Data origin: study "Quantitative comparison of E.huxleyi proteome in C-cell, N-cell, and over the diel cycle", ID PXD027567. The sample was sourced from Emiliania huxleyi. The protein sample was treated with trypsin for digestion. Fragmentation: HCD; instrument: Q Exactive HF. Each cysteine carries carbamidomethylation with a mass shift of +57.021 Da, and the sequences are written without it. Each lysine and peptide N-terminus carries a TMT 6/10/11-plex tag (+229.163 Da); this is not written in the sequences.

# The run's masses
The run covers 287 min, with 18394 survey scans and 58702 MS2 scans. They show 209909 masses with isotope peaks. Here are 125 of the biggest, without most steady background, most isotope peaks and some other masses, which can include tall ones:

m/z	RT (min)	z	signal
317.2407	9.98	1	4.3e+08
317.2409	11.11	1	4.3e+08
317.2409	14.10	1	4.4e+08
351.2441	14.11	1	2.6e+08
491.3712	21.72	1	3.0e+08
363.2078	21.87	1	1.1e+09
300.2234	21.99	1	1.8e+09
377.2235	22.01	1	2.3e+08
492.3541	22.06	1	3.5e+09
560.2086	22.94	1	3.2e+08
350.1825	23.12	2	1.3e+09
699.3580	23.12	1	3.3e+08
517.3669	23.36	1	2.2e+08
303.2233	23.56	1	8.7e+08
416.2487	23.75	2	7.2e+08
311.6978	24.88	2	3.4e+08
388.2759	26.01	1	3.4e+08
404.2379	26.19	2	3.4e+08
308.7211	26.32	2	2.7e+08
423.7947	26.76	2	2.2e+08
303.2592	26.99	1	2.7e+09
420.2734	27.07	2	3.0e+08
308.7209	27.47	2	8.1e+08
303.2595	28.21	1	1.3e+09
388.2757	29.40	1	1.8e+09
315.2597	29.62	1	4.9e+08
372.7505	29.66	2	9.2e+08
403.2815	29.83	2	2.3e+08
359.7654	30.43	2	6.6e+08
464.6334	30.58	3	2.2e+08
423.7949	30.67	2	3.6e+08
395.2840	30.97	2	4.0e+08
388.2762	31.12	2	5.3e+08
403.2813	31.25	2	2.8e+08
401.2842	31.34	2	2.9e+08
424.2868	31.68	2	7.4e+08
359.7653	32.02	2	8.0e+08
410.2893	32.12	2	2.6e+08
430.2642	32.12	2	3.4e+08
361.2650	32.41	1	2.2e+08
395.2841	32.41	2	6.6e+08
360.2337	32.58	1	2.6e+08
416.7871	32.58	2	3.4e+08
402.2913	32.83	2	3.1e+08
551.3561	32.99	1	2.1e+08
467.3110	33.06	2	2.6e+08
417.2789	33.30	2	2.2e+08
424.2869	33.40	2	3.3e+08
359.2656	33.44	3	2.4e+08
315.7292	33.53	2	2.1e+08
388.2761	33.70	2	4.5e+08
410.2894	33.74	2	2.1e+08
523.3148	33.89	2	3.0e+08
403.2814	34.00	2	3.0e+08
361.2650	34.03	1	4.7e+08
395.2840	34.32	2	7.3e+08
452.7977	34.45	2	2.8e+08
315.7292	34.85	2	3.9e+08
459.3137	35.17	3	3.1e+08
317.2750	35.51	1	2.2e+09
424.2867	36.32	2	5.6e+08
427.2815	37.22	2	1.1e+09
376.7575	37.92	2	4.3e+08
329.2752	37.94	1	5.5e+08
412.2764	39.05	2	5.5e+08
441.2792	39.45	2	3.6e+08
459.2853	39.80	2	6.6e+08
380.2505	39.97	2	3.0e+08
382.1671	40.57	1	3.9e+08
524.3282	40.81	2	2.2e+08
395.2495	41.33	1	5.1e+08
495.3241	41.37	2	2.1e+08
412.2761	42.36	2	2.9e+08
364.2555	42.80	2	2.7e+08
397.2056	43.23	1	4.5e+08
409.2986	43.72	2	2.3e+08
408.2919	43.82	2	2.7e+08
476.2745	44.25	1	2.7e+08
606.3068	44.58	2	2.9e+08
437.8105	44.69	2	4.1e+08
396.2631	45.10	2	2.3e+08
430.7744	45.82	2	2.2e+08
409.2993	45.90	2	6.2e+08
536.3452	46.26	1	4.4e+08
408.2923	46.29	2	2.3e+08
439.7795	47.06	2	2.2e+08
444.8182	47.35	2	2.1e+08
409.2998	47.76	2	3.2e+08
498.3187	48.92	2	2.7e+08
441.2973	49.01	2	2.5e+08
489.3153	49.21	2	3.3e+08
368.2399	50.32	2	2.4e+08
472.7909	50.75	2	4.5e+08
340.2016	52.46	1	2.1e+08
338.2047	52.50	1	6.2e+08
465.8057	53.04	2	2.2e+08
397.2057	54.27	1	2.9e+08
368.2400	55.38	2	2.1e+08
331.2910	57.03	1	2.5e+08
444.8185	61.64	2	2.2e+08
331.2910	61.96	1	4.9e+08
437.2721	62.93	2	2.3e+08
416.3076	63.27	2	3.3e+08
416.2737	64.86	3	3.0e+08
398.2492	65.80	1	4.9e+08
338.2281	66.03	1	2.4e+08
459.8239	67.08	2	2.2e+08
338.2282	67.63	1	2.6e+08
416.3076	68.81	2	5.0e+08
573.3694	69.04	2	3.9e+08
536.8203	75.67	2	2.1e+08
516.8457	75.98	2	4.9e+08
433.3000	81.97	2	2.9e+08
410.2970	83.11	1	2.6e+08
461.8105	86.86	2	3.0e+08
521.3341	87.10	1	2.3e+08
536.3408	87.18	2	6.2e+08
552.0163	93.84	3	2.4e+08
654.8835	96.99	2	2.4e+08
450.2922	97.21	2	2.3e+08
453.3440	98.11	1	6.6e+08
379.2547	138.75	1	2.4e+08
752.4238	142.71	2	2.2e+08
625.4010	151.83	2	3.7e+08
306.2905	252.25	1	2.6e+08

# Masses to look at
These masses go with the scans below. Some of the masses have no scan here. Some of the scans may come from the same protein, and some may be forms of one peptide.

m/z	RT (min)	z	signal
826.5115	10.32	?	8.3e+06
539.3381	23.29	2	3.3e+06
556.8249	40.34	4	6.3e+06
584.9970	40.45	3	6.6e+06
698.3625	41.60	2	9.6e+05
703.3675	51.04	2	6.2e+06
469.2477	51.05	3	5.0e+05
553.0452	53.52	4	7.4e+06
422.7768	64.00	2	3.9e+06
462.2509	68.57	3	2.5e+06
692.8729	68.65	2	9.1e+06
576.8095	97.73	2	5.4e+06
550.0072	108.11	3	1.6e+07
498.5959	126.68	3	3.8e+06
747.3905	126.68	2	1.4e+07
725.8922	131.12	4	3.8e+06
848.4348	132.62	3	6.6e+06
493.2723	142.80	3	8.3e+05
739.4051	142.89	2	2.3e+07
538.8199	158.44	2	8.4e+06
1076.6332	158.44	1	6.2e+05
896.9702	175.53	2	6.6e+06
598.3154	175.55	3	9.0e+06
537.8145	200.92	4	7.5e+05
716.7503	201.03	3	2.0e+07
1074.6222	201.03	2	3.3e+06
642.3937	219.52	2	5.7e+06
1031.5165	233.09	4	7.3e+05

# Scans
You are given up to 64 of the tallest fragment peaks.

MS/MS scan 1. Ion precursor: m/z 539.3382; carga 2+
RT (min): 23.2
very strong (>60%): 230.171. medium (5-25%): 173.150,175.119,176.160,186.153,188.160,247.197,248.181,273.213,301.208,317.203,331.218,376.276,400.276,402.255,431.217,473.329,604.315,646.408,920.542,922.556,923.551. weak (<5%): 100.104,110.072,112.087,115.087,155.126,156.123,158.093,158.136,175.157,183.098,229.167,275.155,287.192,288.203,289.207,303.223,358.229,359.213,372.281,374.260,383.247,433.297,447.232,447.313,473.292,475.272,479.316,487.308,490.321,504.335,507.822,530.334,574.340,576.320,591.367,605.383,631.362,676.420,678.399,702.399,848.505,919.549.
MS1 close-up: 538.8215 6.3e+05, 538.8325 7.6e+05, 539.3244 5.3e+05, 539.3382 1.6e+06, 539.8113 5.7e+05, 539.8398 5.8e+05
Top candidate: TAATGAK
Posterior probability: 85%
Peak labels: 230.171 (tag ion); 303.223 (a1); 331.218 (b1); 374.260 (a2); 376.276 (y1); 402.255 (b2); 447.313 (y2); 473.292 (b3); 487.308 (y3-17); 504.335 (y3); 530.334 (precursor-18(2+)); 574.340 (b4); 605.383 (y4); 631.362 (b5); 676.420 (y5); 702.399 (b6)

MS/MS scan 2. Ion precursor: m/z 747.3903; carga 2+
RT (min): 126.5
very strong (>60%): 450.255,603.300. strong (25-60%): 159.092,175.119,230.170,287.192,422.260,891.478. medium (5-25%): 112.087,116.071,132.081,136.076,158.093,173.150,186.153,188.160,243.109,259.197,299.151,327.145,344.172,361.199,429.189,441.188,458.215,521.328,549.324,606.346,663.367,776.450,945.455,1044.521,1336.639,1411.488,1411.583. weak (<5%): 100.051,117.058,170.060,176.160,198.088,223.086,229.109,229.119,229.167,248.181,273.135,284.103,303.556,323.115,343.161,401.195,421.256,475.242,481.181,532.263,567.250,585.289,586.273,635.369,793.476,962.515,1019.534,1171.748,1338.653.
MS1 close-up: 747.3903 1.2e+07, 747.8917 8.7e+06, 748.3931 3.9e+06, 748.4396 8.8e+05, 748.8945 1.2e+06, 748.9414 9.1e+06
Top candidate: GYVGGLDAGNWR
Posterior probability: 99%
Peak labels: 112.087 (imm. R-17); 136.076 (imm. Y); 158.093 (y1-17); 159.092 (imm. W); 175.119 (y1); 229.119 (internal LD); 230.170 (tag ion); 243.109 (internal AGN); 259.197 (a1); 287.192 (b1); 343.161 (internal GGLD); 344.172 (y2-17); 361.199 (y2); 422.260 (a2); 429.189 (internal AGNW); 450.255 (b2); 458.215 (y3-17); 475.242 (y3); 521.328 (a3); 532.263 (y4); 549.324 (b3); 586.273 (y5-17); 603.300 (y5); 606.346 (b4); 635.369 (a5); 663.367 (b5); 776.450 (b6); 891.478 (b7); 945.455 (y9); 962.515 (b8); 1019.534 (b9); 1044.521 (y10)

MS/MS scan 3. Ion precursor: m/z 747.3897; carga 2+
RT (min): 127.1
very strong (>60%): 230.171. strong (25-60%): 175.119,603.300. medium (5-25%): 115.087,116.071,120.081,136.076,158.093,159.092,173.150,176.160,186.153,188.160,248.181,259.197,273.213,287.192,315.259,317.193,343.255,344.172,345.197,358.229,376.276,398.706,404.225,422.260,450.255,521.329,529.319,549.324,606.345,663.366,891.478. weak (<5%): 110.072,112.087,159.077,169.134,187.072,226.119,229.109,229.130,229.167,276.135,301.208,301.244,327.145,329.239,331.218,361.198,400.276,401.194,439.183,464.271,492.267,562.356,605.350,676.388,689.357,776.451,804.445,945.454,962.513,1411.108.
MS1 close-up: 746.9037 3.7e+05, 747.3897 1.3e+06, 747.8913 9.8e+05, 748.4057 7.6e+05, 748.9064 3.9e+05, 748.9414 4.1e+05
Same precursor as scan 2. Recurring here: that scan's b5, b6, b7, b8, y1, y2, y5 and y9.
Top candidate: GYVGGLDAGNWR
Posterior probability: 99%
Peak labels: 112.087 (imm. R-17); 136.076 (imm. Y); 158.093 (y1-17); 159.077 (internal DA-28); 159.092 (imm. W); 175.119 (y1); 187.072 (internal DA); 230.171 (tag ion); 259.197 (a1); 287.192 (b1); 344.172 (y2-17); 361.198 (y2); 422.260 (a2); 450.255 (b2); 521.329 (a3); 549.324 (b3); 603.300 (y5); 606.345 (b4); 663.366 (b5); 776.451 (b6); 891.478 (b7); 945.454 (y9); 962.513 (b8)
Probably mixed in: LGEFQASVDAAR, 2+, precursor 746.90. Ions: 317.193 (y3); 400.276 (b2); 529.319 (b3); 676.388 (b4); 689.357 (y7); 804.445 (b5)

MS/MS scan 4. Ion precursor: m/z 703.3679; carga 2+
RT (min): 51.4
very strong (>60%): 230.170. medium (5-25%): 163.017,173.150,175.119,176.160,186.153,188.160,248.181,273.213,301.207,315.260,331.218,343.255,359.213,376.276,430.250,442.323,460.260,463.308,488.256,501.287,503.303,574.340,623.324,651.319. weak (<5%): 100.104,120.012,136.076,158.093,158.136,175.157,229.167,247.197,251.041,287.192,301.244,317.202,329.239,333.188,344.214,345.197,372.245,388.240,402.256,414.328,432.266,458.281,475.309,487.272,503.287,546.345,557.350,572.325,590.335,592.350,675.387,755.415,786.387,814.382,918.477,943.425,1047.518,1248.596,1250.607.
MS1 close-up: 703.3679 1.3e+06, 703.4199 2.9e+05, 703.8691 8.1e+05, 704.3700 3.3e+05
Top candidate: EEYYESK
Posterior probability: 99%
Peak labels: 136.076 (imm. Y); 230.170 (tag ion); 331.218 (a1); 359.213 (b1); 376.276 (y1); 460.260 (a2); 463.308 (y2); 488.256 (b2); 574.340 (y3-18); 592.350 (y3); 623.324 (a3); 651.319 (b3); 755.415 (y4); 786.387 (a4); 814.382 (b4); 918.477 (y5); 943.425 (b5); 1047.518 (y6)

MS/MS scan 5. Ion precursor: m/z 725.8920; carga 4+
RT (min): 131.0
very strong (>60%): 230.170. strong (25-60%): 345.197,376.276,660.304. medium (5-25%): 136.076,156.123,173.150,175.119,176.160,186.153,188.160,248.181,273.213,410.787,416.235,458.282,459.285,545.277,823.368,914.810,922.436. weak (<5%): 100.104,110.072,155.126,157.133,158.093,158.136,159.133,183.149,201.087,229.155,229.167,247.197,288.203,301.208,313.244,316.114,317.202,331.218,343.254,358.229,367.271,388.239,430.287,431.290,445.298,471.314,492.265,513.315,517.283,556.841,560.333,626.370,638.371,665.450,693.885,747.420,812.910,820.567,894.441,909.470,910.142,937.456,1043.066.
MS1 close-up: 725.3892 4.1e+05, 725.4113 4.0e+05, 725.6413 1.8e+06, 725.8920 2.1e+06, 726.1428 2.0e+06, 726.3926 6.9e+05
Top candidate: DAEDYVSKEEYYESKK at M+1
Posterior probability: 99%
Peak labels: 136.076 (imm. Y); 201.087 (internal AE); 230.170 (tag ion); 316.114 (internal AED); 345.197 (b1); 367.271 (y2(2+)); 376.276 (y1); 388.239 (a2); 410.787 (y3(2+)); 416.235 (b2); 445.298 (internal SK); 517.283 (a3); 545.277 (b3); 556.841 (y5(2+)); 638.371 (y6(2+)); 660.304 (b4); 693.885 (y7-18(2+)); 747.420 (y12(3+)); 812.910 (b10(2+)); 820.567 (y3); 823.368 (b5); 894.441 (b11(2+)); 922.436 (b6)

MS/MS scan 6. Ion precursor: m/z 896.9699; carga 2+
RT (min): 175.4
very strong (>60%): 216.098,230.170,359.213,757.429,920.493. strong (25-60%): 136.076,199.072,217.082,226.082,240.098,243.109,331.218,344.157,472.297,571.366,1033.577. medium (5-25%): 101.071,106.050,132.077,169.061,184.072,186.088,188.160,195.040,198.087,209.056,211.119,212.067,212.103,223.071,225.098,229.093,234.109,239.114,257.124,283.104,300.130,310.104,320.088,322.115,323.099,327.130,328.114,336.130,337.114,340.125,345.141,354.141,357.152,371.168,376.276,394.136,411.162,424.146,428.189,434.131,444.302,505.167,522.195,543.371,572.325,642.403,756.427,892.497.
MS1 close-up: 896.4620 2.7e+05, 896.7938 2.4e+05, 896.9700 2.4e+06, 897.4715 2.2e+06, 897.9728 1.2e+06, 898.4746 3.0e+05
Top candidate: EIVADYLVANNQQS
Posterior probability: 99%
Peak labels: 101.071 (imm. Q); 106.050 (y1); 136.076 (imm. Y); 186.088 (internal AN); 216.098 (y2-18); 217.082 (y2-17); 229.093 (internal NN); 230.170 (tag ion); 234.109 (y2); 243.109 (internal NQ); 257.124 (internal QQ); 300.130 (internal ANN); 331.218 (a1); 344.157 (y3-18); 345.141 (y3-17); 357.152 (internal NNQ); 359.213 (b1); 371.168 (internal NQQ); 428.189 (internal ANNQ); 444.302 (a2); 472.297 (b2); 543.371 (a3); 571.366 (b3); 642.403 (b4); 757.429 (b5); 892.497 (a6); 920.493 (b6); 1033.577 (b7)

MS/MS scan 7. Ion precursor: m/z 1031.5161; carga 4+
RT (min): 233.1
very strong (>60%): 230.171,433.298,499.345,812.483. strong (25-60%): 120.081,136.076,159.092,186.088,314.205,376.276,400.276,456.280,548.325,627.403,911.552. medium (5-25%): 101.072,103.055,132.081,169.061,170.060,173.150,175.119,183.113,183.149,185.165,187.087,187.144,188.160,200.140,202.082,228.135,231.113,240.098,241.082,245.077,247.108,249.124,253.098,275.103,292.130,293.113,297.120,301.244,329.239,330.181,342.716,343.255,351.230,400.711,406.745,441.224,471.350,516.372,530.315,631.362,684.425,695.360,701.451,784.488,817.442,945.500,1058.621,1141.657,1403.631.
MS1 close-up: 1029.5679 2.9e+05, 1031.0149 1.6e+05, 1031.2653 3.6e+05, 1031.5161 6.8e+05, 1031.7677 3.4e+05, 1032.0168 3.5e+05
Top candidate: IGVQGQVFTIVNSDEEQYQYENLIDGAWM[+15.9949]DGK at M+2
Posterior probability: 90%
Peak labels: 101.072 (imm. Q); 120.081 (imm. F); 136.076 (imm. Y); 159.092 (imm. W); 186.088 (internal QG); 200.140 (internal VQ-28); 202.082 (internal NS); 228.135 (internal VQ); 230.171 (tag ion); 231.113 (internal FT-18); 245.077 (internal DE); 249.124 (internal FT); 275.103 (internal YE-18); 292.130 (internal QY); 293.113 (internal YE); 314.205 (internal TIV); 343.255 (b1); 376.276 (y1); 400.276 (b2); 433.298 (y2); 441.224 (y5(2+)); 471.350 (a3); 499.345 (b3); 530.315 (y3-18); 548.325 (y3); 627.403 (b4); 631.362 (y4-64); 684.425 (b5); 695.360 (y4); 784.488 (a6); 812.483 (b6); 817.442 (y5-64); 911.552 (b7); 945.500 (y7-64); 1058.621 (b8); 1141.657 (b9-18)

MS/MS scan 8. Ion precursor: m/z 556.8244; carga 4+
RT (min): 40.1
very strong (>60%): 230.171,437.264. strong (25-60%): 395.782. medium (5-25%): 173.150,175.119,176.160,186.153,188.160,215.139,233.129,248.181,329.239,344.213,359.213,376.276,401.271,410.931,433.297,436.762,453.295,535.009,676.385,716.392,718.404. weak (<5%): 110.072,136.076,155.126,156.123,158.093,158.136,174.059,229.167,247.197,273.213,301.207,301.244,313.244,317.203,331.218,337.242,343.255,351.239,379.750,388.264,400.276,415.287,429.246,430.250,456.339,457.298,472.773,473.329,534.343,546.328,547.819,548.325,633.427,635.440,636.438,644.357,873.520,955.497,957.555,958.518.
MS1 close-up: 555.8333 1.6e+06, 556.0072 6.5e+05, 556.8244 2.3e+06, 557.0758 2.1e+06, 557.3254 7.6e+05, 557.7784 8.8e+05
Top candidate: NKGDPYADDGKK
Posterior probability: 98%
Peak labels: 136.076 (imm. Y); 230.171 (tag ion); 344.213 (b1); 351.239 (b2(2+)); 376.276 (y1); 379.750 (b3(2+)); 395.782 (y3(2+)); 437.264 (b4(2+)); 453.295 (y4(2+)); 546.328 (y6(2+)); 676.385 (y8(2+)); 873.520 (b4)

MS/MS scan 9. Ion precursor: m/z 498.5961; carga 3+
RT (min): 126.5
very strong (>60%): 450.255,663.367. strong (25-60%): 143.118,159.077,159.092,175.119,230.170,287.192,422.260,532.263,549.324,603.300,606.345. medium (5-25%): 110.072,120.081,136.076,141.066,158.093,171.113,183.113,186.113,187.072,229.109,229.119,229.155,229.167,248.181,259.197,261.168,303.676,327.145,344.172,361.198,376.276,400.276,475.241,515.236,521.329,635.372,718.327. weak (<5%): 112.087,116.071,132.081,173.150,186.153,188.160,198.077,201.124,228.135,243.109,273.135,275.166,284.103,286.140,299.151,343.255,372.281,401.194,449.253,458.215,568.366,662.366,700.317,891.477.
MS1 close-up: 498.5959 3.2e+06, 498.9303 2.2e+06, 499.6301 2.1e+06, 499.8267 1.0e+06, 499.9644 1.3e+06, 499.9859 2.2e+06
Same neutral mass as scan 2, in a different charge state and at about the same time. Recurring here: that scan's b4, b5, b7, y1, y2, y3, y4 and y5.
Top candidate: GYVGGLDAGNWR
Posterior probability: 99%
Peak labels: 112.087 (imm. R-17); 136.076 (imm. Y); 143.118 (internal GL-28); 158.093 (y1-17); 159.077 (internal DA-28); 159.092 (imm. W); 171.113 (internal GL); 175.119 (y1); 187.072 (internal DA); 201.124 (internal LD-28); 228.135 (internal GGL); 229.119 (internal LD); 230.170 (tag ion); 243.109 (internal AGN); 259.197 (a1); 286.140 (internal GLD); 287.192 (b1); 344.172 (y2-17); 361.198 (y2); 422.260 (a2); 450.255 (b2); 458.215 (y3-17); 475.241 (y3); 515.236 (y4-17); 521.329 (a3); 532.263 (y4); 549.324 (b3); 603.300 (y5); 606.345 (b4); 635.372 (a5); 663.367 (b5); 700.317 (y6-18); 718.327 (y6); 891.477 (b7)

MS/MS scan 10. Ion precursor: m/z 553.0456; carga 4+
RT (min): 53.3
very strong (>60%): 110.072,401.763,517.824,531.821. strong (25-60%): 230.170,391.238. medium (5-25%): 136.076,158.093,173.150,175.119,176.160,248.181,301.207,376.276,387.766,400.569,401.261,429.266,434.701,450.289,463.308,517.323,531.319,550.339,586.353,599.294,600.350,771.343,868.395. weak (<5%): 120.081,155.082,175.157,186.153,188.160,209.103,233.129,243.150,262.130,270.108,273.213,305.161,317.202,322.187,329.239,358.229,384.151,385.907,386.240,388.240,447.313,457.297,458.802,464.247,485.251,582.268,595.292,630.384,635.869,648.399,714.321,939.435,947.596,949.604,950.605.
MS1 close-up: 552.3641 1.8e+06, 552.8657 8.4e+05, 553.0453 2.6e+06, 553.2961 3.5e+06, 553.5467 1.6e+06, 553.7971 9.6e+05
Top candidate: AQKP[+15.9949]YHAAPGDNYFR
Posterior probability: 70%
Peak labels: 110.072 (imm. H); 120.081 (imm. F); 136.076 (imm. Y); 155.082 (internal PG); 158.093 (y1-17); 175.119 (y1); 209.103 (internal HA); 230.170 (tag ion); 270.108 (internal PGD); 273.213 (a1); 301.207 (b1); 305.161 (y2-17); 322.187 (y2); 384.151 (internal PGDN); 400.569 (b6(3+)); 429.266 (b2); 434.701 (y7(2+)); 450.289 (b4(2+)); 485.251 (y3); 531.821 (b5(2+)); 582.268 (y4-17); 599.294 (y4); 600.350 (b6(2+)); 635.869 (b7(2+)); 714.321 (y5); 771.343 (y6); 868.395 (y7); 939.435 (y8)

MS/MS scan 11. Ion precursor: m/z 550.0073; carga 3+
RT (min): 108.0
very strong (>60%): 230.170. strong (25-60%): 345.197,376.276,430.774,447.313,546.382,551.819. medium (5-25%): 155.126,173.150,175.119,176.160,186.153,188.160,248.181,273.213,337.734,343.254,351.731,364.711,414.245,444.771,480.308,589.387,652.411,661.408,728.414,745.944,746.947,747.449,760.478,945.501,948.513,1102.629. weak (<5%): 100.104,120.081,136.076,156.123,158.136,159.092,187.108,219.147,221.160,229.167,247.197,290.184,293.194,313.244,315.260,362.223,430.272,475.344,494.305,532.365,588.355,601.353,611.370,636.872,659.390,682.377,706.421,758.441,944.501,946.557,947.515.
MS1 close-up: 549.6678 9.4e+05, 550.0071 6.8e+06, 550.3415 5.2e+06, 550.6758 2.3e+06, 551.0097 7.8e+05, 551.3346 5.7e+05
Top candidate: DKWVDVAK
Posterior probability: 99%
Peak labels: 159.092 (imm. W); 230.170 (tag ion); 345.197 (b1); 351.731 (b2(2+)); 376.276 (y1); 444.771 (b3(2+)); 447.313 (y2); 494.305 (b4(2+)); 546.382 (y3); 551.819 (b5(2+)); 601.353 (b6(2+)); 636.872 (b7(2+)); 652.411 (y7(2+)); 661.408 (y4); 758.441 (internal KWVD); 760.478 (y5); 946.557 (y6); 1102.629 (b5)
Probably mixed in: ISASASVAAAGGVK, 3+, precursor 549.67. Ions: 475.344 (y2); 532.365 (y3); 588.355 (b4); 589.387 (y4); 659.390 (b5)

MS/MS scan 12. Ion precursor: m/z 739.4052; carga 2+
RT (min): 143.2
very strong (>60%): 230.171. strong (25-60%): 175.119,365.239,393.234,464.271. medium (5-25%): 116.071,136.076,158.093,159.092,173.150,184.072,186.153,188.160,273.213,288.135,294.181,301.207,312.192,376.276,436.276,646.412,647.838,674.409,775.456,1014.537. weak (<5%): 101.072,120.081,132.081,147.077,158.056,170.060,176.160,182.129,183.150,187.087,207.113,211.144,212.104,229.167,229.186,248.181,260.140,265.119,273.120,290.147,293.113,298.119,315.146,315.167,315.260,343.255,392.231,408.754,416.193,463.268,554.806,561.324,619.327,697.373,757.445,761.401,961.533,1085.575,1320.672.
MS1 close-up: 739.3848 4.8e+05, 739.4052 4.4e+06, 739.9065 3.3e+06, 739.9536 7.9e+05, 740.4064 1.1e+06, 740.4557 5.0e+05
Top candidate: YAPITWQVDR
Posterior probability: 99%
Peak labels: 101.072 (imm. Q); 136.076 (imm. Y); 158.093 (y1-17); 159.092 (imm. W); 175.119 (y1); 183.150 (internal PI-28); 211.144 (internal PI); 230.171 (tag ion); 260.140 (internal TW-28); 273.120 (y2-17); 288.135 (internal TW); 290.147 (y2); 294.181 (internal PIT-18); 312.192 (internal PIT); 315.146 (internal WQ); 365.239 (a1); 393.234 (b1); 416.193 (internal TWQ); 436.276 (a2); 464.271 (b2); 561.324 (b3); 646.412 (a4); 674.409 (b4); 757.445 (b5-18); 775.456 (b5); 961.533 (b6); 1014.537 (y8); 1085.575 (y9)

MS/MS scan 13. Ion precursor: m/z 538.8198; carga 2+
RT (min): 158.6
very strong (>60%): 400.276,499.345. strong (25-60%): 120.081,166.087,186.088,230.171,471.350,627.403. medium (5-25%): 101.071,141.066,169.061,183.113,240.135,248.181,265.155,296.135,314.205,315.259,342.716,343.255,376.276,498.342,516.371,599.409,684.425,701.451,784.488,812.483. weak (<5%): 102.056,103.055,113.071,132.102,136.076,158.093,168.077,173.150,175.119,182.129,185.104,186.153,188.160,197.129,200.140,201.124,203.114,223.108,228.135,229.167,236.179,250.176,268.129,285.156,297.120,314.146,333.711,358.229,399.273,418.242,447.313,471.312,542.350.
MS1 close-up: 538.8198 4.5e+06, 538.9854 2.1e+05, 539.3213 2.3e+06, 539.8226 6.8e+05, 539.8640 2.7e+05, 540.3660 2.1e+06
Top candidate: IGVQGQVF
Posterior probability: 99%
Peak labels: 101.071 (imm. Q); 120.081 (imm. F); 158.093 (internal QG-28); 166.087 (y1); 186.088 (internal QG); 200.140 (internal VQ-28); 228.135 (internal VQ); 230.171 (tag ion); 265.155 (y2); 285.156 (internal GVQ); 314.146 (internal QGQ); 315.259 (a1); 343.255 (b1); 400.276 (b2); 471.350 (a3); 499.345 (b3); 599.409 (a4); 627.403 (b4); 684.425 (b5); 784.488 (a6); 812.483 (b6)

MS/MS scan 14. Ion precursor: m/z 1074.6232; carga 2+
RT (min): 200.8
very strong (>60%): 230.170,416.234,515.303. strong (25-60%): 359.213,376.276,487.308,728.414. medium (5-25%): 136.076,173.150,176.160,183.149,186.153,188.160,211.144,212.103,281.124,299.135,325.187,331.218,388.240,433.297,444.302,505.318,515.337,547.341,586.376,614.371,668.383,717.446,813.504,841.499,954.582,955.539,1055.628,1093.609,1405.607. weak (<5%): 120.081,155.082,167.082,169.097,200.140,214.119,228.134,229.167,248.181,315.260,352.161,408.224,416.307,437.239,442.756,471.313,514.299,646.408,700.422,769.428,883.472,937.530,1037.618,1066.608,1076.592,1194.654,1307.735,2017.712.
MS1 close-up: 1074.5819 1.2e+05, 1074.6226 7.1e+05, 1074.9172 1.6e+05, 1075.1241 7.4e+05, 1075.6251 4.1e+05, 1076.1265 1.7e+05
Top candidate: EGVVNILTPLNTYEK
Posterior probability: 99%
Peak labels: 136.076 (imm. Y); 183.149 (internal PL-28); 200.140 (internal NI-28); 211.144 (internal PL); 214.119 (internal VN); 228.134 (internal NI); 230.170 (tag ion); 325.187 (internal PLN); 331.218 (a1); 359.213 (b1); 376.276 (y1); 388.240 (a2); 416.234 (b2); 487.308 (a3); 505.318 (y2); 515.303 (b3); 586.376 (a4); 614.371 (b4); 668.383 (y3); 700.422 (a5); 728.414 (b5); 769.428 (y4); 813.504 (a6); 841.499 (b6); 883.472 (y5); 954.582 (b7); 1037.618 (b8-18); 1055.628 (b8); 1076.592 (y7-17); 1093.609 (y7); 1194.654 (y8); 1307.735 (y9)

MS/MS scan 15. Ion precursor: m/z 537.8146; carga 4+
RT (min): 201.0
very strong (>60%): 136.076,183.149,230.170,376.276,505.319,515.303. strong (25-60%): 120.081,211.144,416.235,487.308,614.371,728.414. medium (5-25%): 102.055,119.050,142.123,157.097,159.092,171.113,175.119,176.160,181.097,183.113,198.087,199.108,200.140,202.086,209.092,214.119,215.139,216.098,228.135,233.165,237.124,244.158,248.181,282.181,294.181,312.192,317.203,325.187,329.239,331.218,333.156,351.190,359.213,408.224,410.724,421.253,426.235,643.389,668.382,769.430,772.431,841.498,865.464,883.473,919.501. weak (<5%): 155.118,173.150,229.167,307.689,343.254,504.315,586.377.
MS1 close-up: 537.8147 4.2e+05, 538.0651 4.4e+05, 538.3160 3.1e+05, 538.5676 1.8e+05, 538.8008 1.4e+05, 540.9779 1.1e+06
The same neutral mass as scan 14, at another charge and at about the same time. The peaks in common include scan 14's b4, b5, b6, y1, y2, y3, y4 and y5.
Top candidate: EGVVNILTPLNTYEK
Posterior probability: 99%
Peak labels: 102.055 (imm. E); 136.076 (imm. Y); 157.097 (internal GV); 171.113 (internal TP-28); 181.097 (internal TP-18); 183.149 (internal PL-28); 198.087 (internal NT-18); 199.108 (internal TP); 200.140 (internal NI-28); 211.144 (internal PL); 214.119 (internal VN); 215.139 (internal LT); 216.098 (internal NT); 228.135 (internal NI); 230.170 (tag ion); 244.158 (y2-18(2+)); 294.181 (internal LTP-18); 312.192 (internal LTP); 325.187 (internal PLN); 331.218 (a1); 359.213 (b1); 376.276 (y1); 416.235 (b2); 426.235 (internal TPLN); 487.308 (a3); 505.319 (y2); 515.303 (b3); 586.377 (a4); 614.371 (b4); 668.382 (y3); 728.414 (b5); 769.430 (y4); 841.498 (b6); 865.464 (y5-18); 883.473 (y5)

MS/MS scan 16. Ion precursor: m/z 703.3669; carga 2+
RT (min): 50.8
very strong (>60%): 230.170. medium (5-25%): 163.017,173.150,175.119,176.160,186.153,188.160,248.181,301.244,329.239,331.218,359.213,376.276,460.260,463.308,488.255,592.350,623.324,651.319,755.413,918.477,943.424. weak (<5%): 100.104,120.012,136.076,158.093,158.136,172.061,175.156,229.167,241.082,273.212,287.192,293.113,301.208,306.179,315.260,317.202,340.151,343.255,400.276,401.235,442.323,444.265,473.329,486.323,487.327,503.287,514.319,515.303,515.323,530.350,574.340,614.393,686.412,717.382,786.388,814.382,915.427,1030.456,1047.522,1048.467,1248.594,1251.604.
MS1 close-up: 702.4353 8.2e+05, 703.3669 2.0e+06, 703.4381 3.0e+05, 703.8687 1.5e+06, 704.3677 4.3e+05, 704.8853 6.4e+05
The same precursor as scan 4. Recurring here: that scan's b4, b5, y1, y2, y3, y4, y5 and y6.
Top candidate: EEYYESK
Posterior probability: 99%
Peak labels: 136.076 (imm. Y); 230.170 (tag ion); 331.218 (a1); 359.213 (b1); 376.276 (y1); 460.260 (a2); 463.308 (y2); 488.255 (b2); 574.340 (y3-18); 592.350 (y3); 623.324 (a3); 651.319 (b3); 755.413 (y4); 786.388 (a4); 814.382 (b4); 915.427 (a5); 918.477 (y5); 943.424 (b5); 1030.456 (b6); 1047.522 (y6)

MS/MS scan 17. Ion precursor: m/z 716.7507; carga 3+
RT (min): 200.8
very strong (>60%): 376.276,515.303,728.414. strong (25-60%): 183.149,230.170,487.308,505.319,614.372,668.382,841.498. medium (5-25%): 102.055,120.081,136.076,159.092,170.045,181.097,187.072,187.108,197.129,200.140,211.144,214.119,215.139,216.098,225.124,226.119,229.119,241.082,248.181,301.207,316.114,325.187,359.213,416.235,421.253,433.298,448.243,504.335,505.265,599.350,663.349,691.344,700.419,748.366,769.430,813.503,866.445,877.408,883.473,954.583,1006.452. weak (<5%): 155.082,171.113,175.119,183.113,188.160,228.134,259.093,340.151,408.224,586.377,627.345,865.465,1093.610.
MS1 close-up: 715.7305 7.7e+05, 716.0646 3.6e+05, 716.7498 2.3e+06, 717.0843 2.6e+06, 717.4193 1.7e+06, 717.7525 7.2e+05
The same neutral mass as scan 15, at another charge and at about the same time. The peaks in common include scan 15's b4, b5, b6, y1, y2, y3, y4 and y5.
Top candidate: EGVVNILTPLNTYEK
Posterior probability: 99%
Peak labels: 102.055 (imm. E); 136.076 (imm. Y); 183.149 (internal PL-28); 197.129 (internal LT-18); 200.140 (internal NI-28); 211.144 (internal PL); 214.119 (internal VN); 215.139 (internal LT); 216.098 (internal NT); 228.134 (internal NI); 230.170 (tag ion); 325.187 (internal PLN); 359.213 (b1); 376.276 (y1); 416.235 (b2); 487.308 (a3); 505.319 (y2); 515.303 (b3); 586.377 (a4); 614.372 (b4); 668.382 (y3); 700.419 (a5); 728.414 (b5); 769.430 (y4); 813.503 (a6); 841.498 (b6); 865.465 (y5-18); 866.445 (y5-17); 883.473 (y5); 954.583 (b7); 1093.610 (y7)

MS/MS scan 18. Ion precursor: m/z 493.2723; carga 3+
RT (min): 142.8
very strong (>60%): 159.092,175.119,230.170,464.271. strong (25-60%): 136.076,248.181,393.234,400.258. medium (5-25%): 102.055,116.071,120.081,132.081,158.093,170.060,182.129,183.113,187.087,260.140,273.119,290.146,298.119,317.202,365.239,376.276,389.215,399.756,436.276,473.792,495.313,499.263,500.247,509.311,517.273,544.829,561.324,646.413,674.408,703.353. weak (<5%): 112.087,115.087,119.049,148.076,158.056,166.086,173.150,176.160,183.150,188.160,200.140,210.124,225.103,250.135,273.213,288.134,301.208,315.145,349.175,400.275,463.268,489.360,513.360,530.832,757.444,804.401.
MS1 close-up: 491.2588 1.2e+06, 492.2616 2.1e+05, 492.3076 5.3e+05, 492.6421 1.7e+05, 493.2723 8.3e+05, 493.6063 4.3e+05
Same neutral mass as scan 12, in a different charge state and at about the same time. The peaks in common include that scan's b1, b2, b3, b4, y1 and y2.
Top candidate: YAPITWQVDR
Posterior probability: 99%
Peak labels: 112.087 (imm. R-17); 136.076 (imm. Y); 158.093 (y1-17); 159.092 (imm. W); 175.119 (y1); 230.170 (tag ion); 250.135 (y4-18(2+)); 260.140 (internal TW-28); 273.119 (y2-17); 288.134 (internal TW); 290.146 (y2); 315.145 (internal WQ); 365.239 (a1); 389.215 (y3); 393.234 (b1); 436.276 (a2); 464.271 (b2); 499.263 (y4-18); 500.247 (y4-17); 517.273 (y4); 561.324 (b3); 646.413 (a4); 674.408 (b4); 703.353 (y5); 757.444 (b5-18); 804.401 (y6)

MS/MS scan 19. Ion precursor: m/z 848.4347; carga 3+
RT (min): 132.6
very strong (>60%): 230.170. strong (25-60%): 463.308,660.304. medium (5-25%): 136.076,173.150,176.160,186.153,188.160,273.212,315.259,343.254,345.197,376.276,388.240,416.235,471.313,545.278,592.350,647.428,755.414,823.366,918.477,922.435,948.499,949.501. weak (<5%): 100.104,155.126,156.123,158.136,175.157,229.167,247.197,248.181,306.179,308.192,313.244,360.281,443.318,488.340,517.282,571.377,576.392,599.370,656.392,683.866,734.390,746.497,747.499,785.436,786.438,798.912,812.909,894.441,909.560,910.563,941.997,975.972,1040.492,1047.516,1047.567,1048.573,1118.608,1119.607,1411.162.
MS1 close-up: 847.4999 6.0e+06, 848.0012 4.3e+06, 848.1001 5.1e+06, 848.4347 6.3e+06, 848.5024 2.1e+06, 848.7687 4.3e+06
Top candidate: DAEDYVSKEEYYESK at M+1
Posterior probability: 99%
Peak labels: 136.076 (imm. Y); 230.170 (tag ion); 345.197 (b1); 376.276 (y1); 388.240 (a2); 416.235 (b2); 463.308 (y2); 517.282 (a3); 545.278 (b3); 592.350 (y3); 660.304 (b4); 683.866 (b8(2+)); 755.414 (y4); 812.909 (b10(2+)); 823.366 (b5); 894.441 (b11(2+)); 918.477 (y5); 922.435 (b6); 941.997 (y11(2+)); 975.972 (b12(2+)); 1040.492 (b13(2+)); 1047.516 (y6)

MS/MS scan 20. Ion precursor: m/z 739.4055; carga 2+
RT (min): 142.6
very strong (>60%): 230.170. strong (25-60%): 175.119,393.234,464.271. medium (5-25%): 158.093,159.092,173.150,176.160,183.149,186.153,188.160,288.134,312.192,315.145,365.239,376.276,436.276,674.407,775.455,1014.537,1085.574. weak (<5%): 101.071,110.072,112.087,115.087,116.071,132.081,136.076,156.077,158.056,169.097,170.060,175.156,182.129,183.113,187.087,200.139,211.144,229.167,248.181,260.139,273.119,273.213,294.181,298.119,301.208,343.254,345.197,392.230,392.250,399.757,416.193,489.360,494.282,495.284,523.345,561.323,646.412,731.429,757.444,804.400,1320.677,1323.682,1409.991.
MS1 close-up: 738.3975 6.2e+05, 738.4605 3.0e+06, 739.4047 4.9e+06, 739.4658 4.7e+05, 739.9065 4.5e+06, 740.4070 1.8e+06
The same precursor as scan 12. The peaks in common include scan 12's b1, b2, b3, b4, b5, y1, y8 and y9.
Top candidate: YAPITWQVDR
Posterior probability: 99%
Peak labels: 101.071 (imm. Q); 112.087 (imm. R-17); 136.076 (imm. Y); 158.093 (y1-17); 159.092 (imm. W); 169.097 (internal AP); 175.119 (y1); 183.149 (internal PI-28); 211.144 (internal PI); 230.170 (tag ion); 260.139 (internal TW-28); 273.119 (y2-17); 288.134 (internal TW); 294.181 (internal PIT-18); 312.192 (internal PIT); 315.145 (internal WQ); 365.239 (a1); 393.234 (b1); 416.193 (internal TWQ); 436.276 (a2); 464.271 (b2); 561.323 (b3); 646.412 (a4); 674.407 (b4); 757.444 (b5-18); 775.455 (b5); 804.400 (y6); 1014.537 (y8); 1085.574 (y9)

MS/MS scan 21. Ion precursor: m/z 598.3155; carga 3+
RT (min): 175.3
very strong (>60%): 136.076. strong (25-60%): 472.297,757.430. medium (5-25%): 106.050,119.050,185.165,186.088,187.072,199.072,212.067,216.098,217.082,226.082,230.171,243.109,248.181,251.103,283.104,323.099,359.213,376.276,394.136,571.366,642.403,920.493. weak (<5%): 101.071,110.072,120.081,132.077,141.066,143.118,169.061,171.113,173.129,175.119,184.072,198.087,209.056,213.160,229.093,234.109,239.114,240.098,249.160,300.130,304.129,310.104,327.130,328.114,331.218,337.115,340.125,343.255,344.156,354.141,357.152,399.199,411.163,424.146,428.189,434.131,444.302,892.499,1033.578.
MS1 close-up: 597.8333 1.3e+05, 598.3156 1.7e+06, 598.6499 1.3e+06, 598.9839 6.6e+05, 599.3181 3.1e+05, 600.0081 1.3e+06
The same neutral mass as scan 6, at another charge and at about the same time. The peaks in common include that scan's b2, b3, b4, b5, b6, b7, y1 and y2.
Top candidate: EIVADYLVANNQQS
Posterior probability: 99%
Peak labels: 101.071 (imm. Q); 106.050 (y1); 136.076 (imm. Y); 143.118 (internal VA-28); 171.113 (internal VA); 185.165 (internal IV-28); 186.088 (internal AN); 187.072 (internal AD); 213.160 (internal IV); 216.098 (y2-18); 217.082 (y2-17); 229.093 (internal NN); 230.171 (tag ion); 234.109 (y2); 243.109 (internal NQ); 300.130 (internal ANN); 331.218 (a1); 344.156 (y3-18); 357.152 (internal NNQ); 359.213 (b1); 399.199 (internal VANN); 428.189 (internal ANNQ); 444.302 (a2); 472.297 (b2); 571.366 (b3); 642.403 (b4); 757.430 (b5); 892.499 (a6); 920.493 (b6); 1033.578 (b7)

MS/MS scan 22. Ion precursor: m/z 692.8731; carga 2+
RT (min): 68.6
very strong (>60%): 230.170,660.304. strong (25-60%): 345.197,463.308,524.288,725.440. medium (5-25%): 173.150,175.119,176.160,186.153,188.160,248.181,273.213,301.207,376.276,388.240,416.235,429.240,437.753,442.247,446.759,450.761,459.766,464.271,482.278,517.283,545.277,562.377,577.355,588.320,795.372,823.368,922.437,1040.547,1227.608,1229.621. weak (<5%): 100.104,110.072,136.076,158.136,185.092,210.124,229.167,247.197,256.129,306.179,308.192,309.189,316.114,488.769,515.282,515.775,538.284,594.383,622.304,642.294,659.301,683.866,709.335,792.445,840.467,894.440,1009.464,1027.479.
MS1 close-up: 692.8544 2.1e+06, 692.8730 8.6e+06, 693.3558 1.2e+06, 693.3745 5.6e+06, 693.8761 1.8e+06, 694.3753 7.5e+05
Top candidate: DAEDYVSK
Posterior probability: 99%
Peak labels: 136.076 (imm. Y); 230.170 (tag ion); 316.114 (internal AED); 345.197 (b1); 376.276 (y1); 388.240 (a2); 416.235 (b2); 463.308 (y2); 517.283 (a3); 545.277 (b3); 562.377 (y3); 642.294 (b4-18); 660.304 (b4); 683.866 (precursor-18(2+)); 725.440 (y4); 795.372 (a5); 823.368 (b5); 840.467 (y5); 894.440 (a6); 922.437 (b6); 1009.464 (b7); 1040.547 (y7)

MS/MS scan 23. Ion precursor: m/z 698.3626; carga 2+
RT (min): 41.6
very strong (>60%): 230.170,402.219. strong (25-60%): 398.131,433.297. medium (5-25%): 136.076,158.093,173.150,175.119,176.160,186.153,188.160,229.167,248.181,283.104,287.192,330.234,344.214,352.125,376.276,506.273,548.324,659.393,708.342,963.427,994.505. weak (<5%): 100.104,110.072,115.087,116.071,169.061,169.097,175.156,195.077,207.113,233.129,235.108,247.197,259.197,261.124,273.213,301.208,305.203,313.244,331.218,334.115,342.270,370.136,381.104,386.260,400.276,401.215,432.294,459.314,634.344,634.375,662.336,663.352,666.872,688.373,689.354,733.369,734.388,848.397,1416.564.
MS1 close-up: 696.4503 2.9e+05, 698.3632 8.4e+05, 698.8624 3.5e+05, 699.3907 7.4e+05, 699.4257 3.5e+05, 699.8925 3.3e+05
Top candidate: GDPYADDGK
Posterior probability: 99%
Peak labels: 136.076 (imm. Y); 230.170 (tag ion); 259.197 (a1); 287.192 (b1); 376.276 (y1); 402.219 (b2); 433.297 (y2); 548.324 (y3); 634.344 (a4); 662.336 (b4); 663.352 (y4); 689.354 (precursor-18(2+)); 733.369 (b5); 734.388 (y5); 848.397 (b6); 963.427 (b7); 994.505 (y7)

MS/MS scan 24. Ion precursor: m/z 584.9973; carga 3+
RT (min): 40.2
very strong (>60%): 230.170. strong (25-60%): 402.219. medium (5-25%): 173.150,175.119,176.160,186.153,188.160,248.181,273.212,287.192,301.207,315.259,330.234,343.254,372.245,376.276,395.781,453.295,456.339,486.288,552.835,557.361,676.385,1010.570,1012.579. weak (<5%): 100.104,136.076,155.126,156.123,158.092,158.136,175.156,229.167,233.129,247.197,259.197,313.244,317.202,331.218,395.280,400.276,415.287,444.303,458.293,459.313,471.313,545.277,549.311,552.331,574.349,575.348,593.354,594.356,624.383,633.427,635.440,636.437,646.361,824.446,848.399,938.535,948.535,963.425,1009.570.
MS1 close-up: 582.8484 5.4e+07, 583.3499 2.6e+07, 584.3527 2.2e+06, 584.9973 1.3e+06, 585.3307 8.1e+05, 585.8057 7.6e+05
Relative to scan 23, this peptide measures about 357.26 Da heavier. The peaks in common include scan 23's b1, b2, b6, b7 and y1.
Top candidate: GDPYADDGKK
Posterior probability: 99%
Peak labels: 136.076 (imm. Y); 230.170 (tag ion); 259.197 (a1); 287.192 (b1); 376.276 (y1); 395.781 (y3(2+)); 402.219 (b2); 453.295 (y4(2+)); 676.385 (y8(2+)); 848.399 (b6); 963.425 (b7)

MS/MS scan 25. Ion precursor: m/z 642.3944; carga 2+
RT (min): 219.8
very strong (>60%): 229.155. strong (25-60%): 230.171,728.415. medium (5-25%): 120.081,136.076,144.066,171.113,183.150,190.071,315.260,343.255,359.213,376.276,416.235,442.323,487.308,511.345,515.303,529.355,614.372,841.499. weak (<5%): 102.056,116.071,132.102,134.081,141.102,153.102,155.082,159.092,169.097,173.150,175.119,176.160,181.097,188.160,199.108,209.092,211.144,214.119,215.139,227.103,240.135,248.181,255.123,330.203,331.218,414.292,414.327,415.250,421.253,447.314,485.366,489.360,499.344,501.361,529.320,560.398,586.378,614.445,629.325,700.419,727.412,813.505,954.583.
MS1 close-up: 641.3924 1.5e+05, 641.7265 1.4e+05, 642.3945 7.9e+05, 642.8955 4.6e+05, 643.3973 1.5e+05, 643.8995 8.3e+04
Compared with scan 15, this peptide measures about 864.46 Da lighter. Recurring here: scan 15's b1, b2, b3, b4, b5 and b6.
Top candidate: EGVVNILTPL
Posterior probability: 99%
Peak labels: 102.056 (imm. E); 132.102 (y1); 171.113 (internal TP-28); 181.097 (internal TP-18); 199.108 (internal TP); 211.144 (y2-18); 214.119 (internal VN); 215.139 (internal LT); 229.155 (y2); 230.171 (tag ion); 330.203 (y3); 331.218 (a1); 359.213 (b1); 416.235 (b2); 487.308 (a3); 515.303 (b3); 586.378 (a4); 614.372 (b4); 700.419 (a5); 728.415 (b5); 813.505 (a6); 841.499 (b6); 954.583 (b7)

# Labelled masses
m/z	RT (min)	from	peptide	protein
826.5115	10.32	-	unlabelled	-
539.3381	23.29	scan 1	TAATGAK	Delta-carbonic anhydrase (Q0ZB86)
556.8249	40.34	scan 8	NKGDPYADDGKK	Delta-carbonic anhydrase (Q0ZB86)
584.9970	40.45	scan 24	GDPYADDGKK	Delta-carbonic anhydrase (Q0ZB86)
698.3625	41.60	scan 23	GDPYADDGK	Delta-carbonic anhydrase (Q0ZB86)
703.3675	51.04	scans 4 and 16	EEYYESK	Delta-carbonic anhydrase (Q0ZB86)
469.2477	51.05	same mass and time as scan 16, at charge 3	EEYYESK	Delta-carbonic anhydrase (Q0ZB86)
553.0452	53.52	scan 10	AQKP[+15.9949]YHAAPGDNYFR (uncertain)	Delta-carbonic anhydrase (Q0ZB86), if the peptide is right
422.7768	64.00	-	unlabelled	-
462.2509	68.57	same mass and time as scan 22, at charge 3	DAEDYVSK	Delta-carbonic anhydrase (Q0ZB86)
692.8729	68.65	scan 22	DAEDYVSK	Delta-carbonic anhydrase (Q0ZB86)
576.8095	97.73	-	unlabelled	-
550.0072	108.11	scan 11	DKWVDVAK	Delta-carbonic anhydrase (Q0ZB86)
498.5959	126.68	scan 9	GYVGGLDAGNWR	Delta-carbonic anhydrase (Q0ZB86)
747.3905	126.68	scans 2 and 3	GYVGGLDAGNWR	Delta-carbonic anhydrase (Q0ZB86)
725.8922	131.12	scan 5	DAEDYVSKEEYYESKK at M+1	Delta-carbonic anhydrase (Q0ZB86)
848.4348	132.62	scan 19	DAEDYVSKEEYYESK at M+1	Delta-carbonic anhydrase (Q0ZB86)
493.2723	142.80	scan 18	YAPITWQVDR	Delta-carbonic anhydrase (Q0ZB86)
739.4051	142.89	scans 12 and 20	YAPITWQVDR	Delta-carbonic anhydrase (Q0ZB86)
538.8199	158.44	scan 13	IGVQGQVF	Delta-carbonic anhydrase (Q0ZB86)
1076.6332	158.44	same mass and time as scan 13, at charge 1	IGVQGQVF	Delta-carbonic anhydrase (Q0ZB86)
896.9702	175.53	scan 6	EIVADYLVANNQQS	Delta-carbonic anhydrase (Q0ZB86)
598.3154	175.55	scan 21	EIVADYLVANNQQS	Delta-carbonic anhydrase (Q0ZB86)
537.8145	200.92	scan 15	EGVVNILTPLNTYEK	Delta-carbonic anhydrase (Q0ZB86)
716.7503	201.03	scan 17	EGVVNILTPLNTYEK	Delta-carbonic anhydrase (Q0ZB86)
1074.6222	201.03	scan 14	EGVVNILTPLNTYEK	Delta-carbonic anhydrase (Q0ZB86)
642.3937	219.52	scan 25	EGVVNILTPL	Delta-carbonic anhydrase (Q0ZB86)
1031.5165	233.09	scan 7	IGVQGQVFTIVNSDEEQYQYENLIDGAWM[+15.9949]DGK at M+2	Delta-carbonic anhydrase (Q0ZB86)

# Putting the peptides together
- Scans 1, 2, 3, 4, 5, 6, 7, 8, 9, 11, 12, 13, 14, 15, 16, 17, 18, 19, 20, 21, 22, 23, 24 and 25: 16 peptides of Delta-carbonic anhydrase (Q0ZB86). These scans cover residues 392-403, 464-491, 518-524, 571-625, 643-652 and 687-700 of its 702 residues. Scan 10 may belong here too.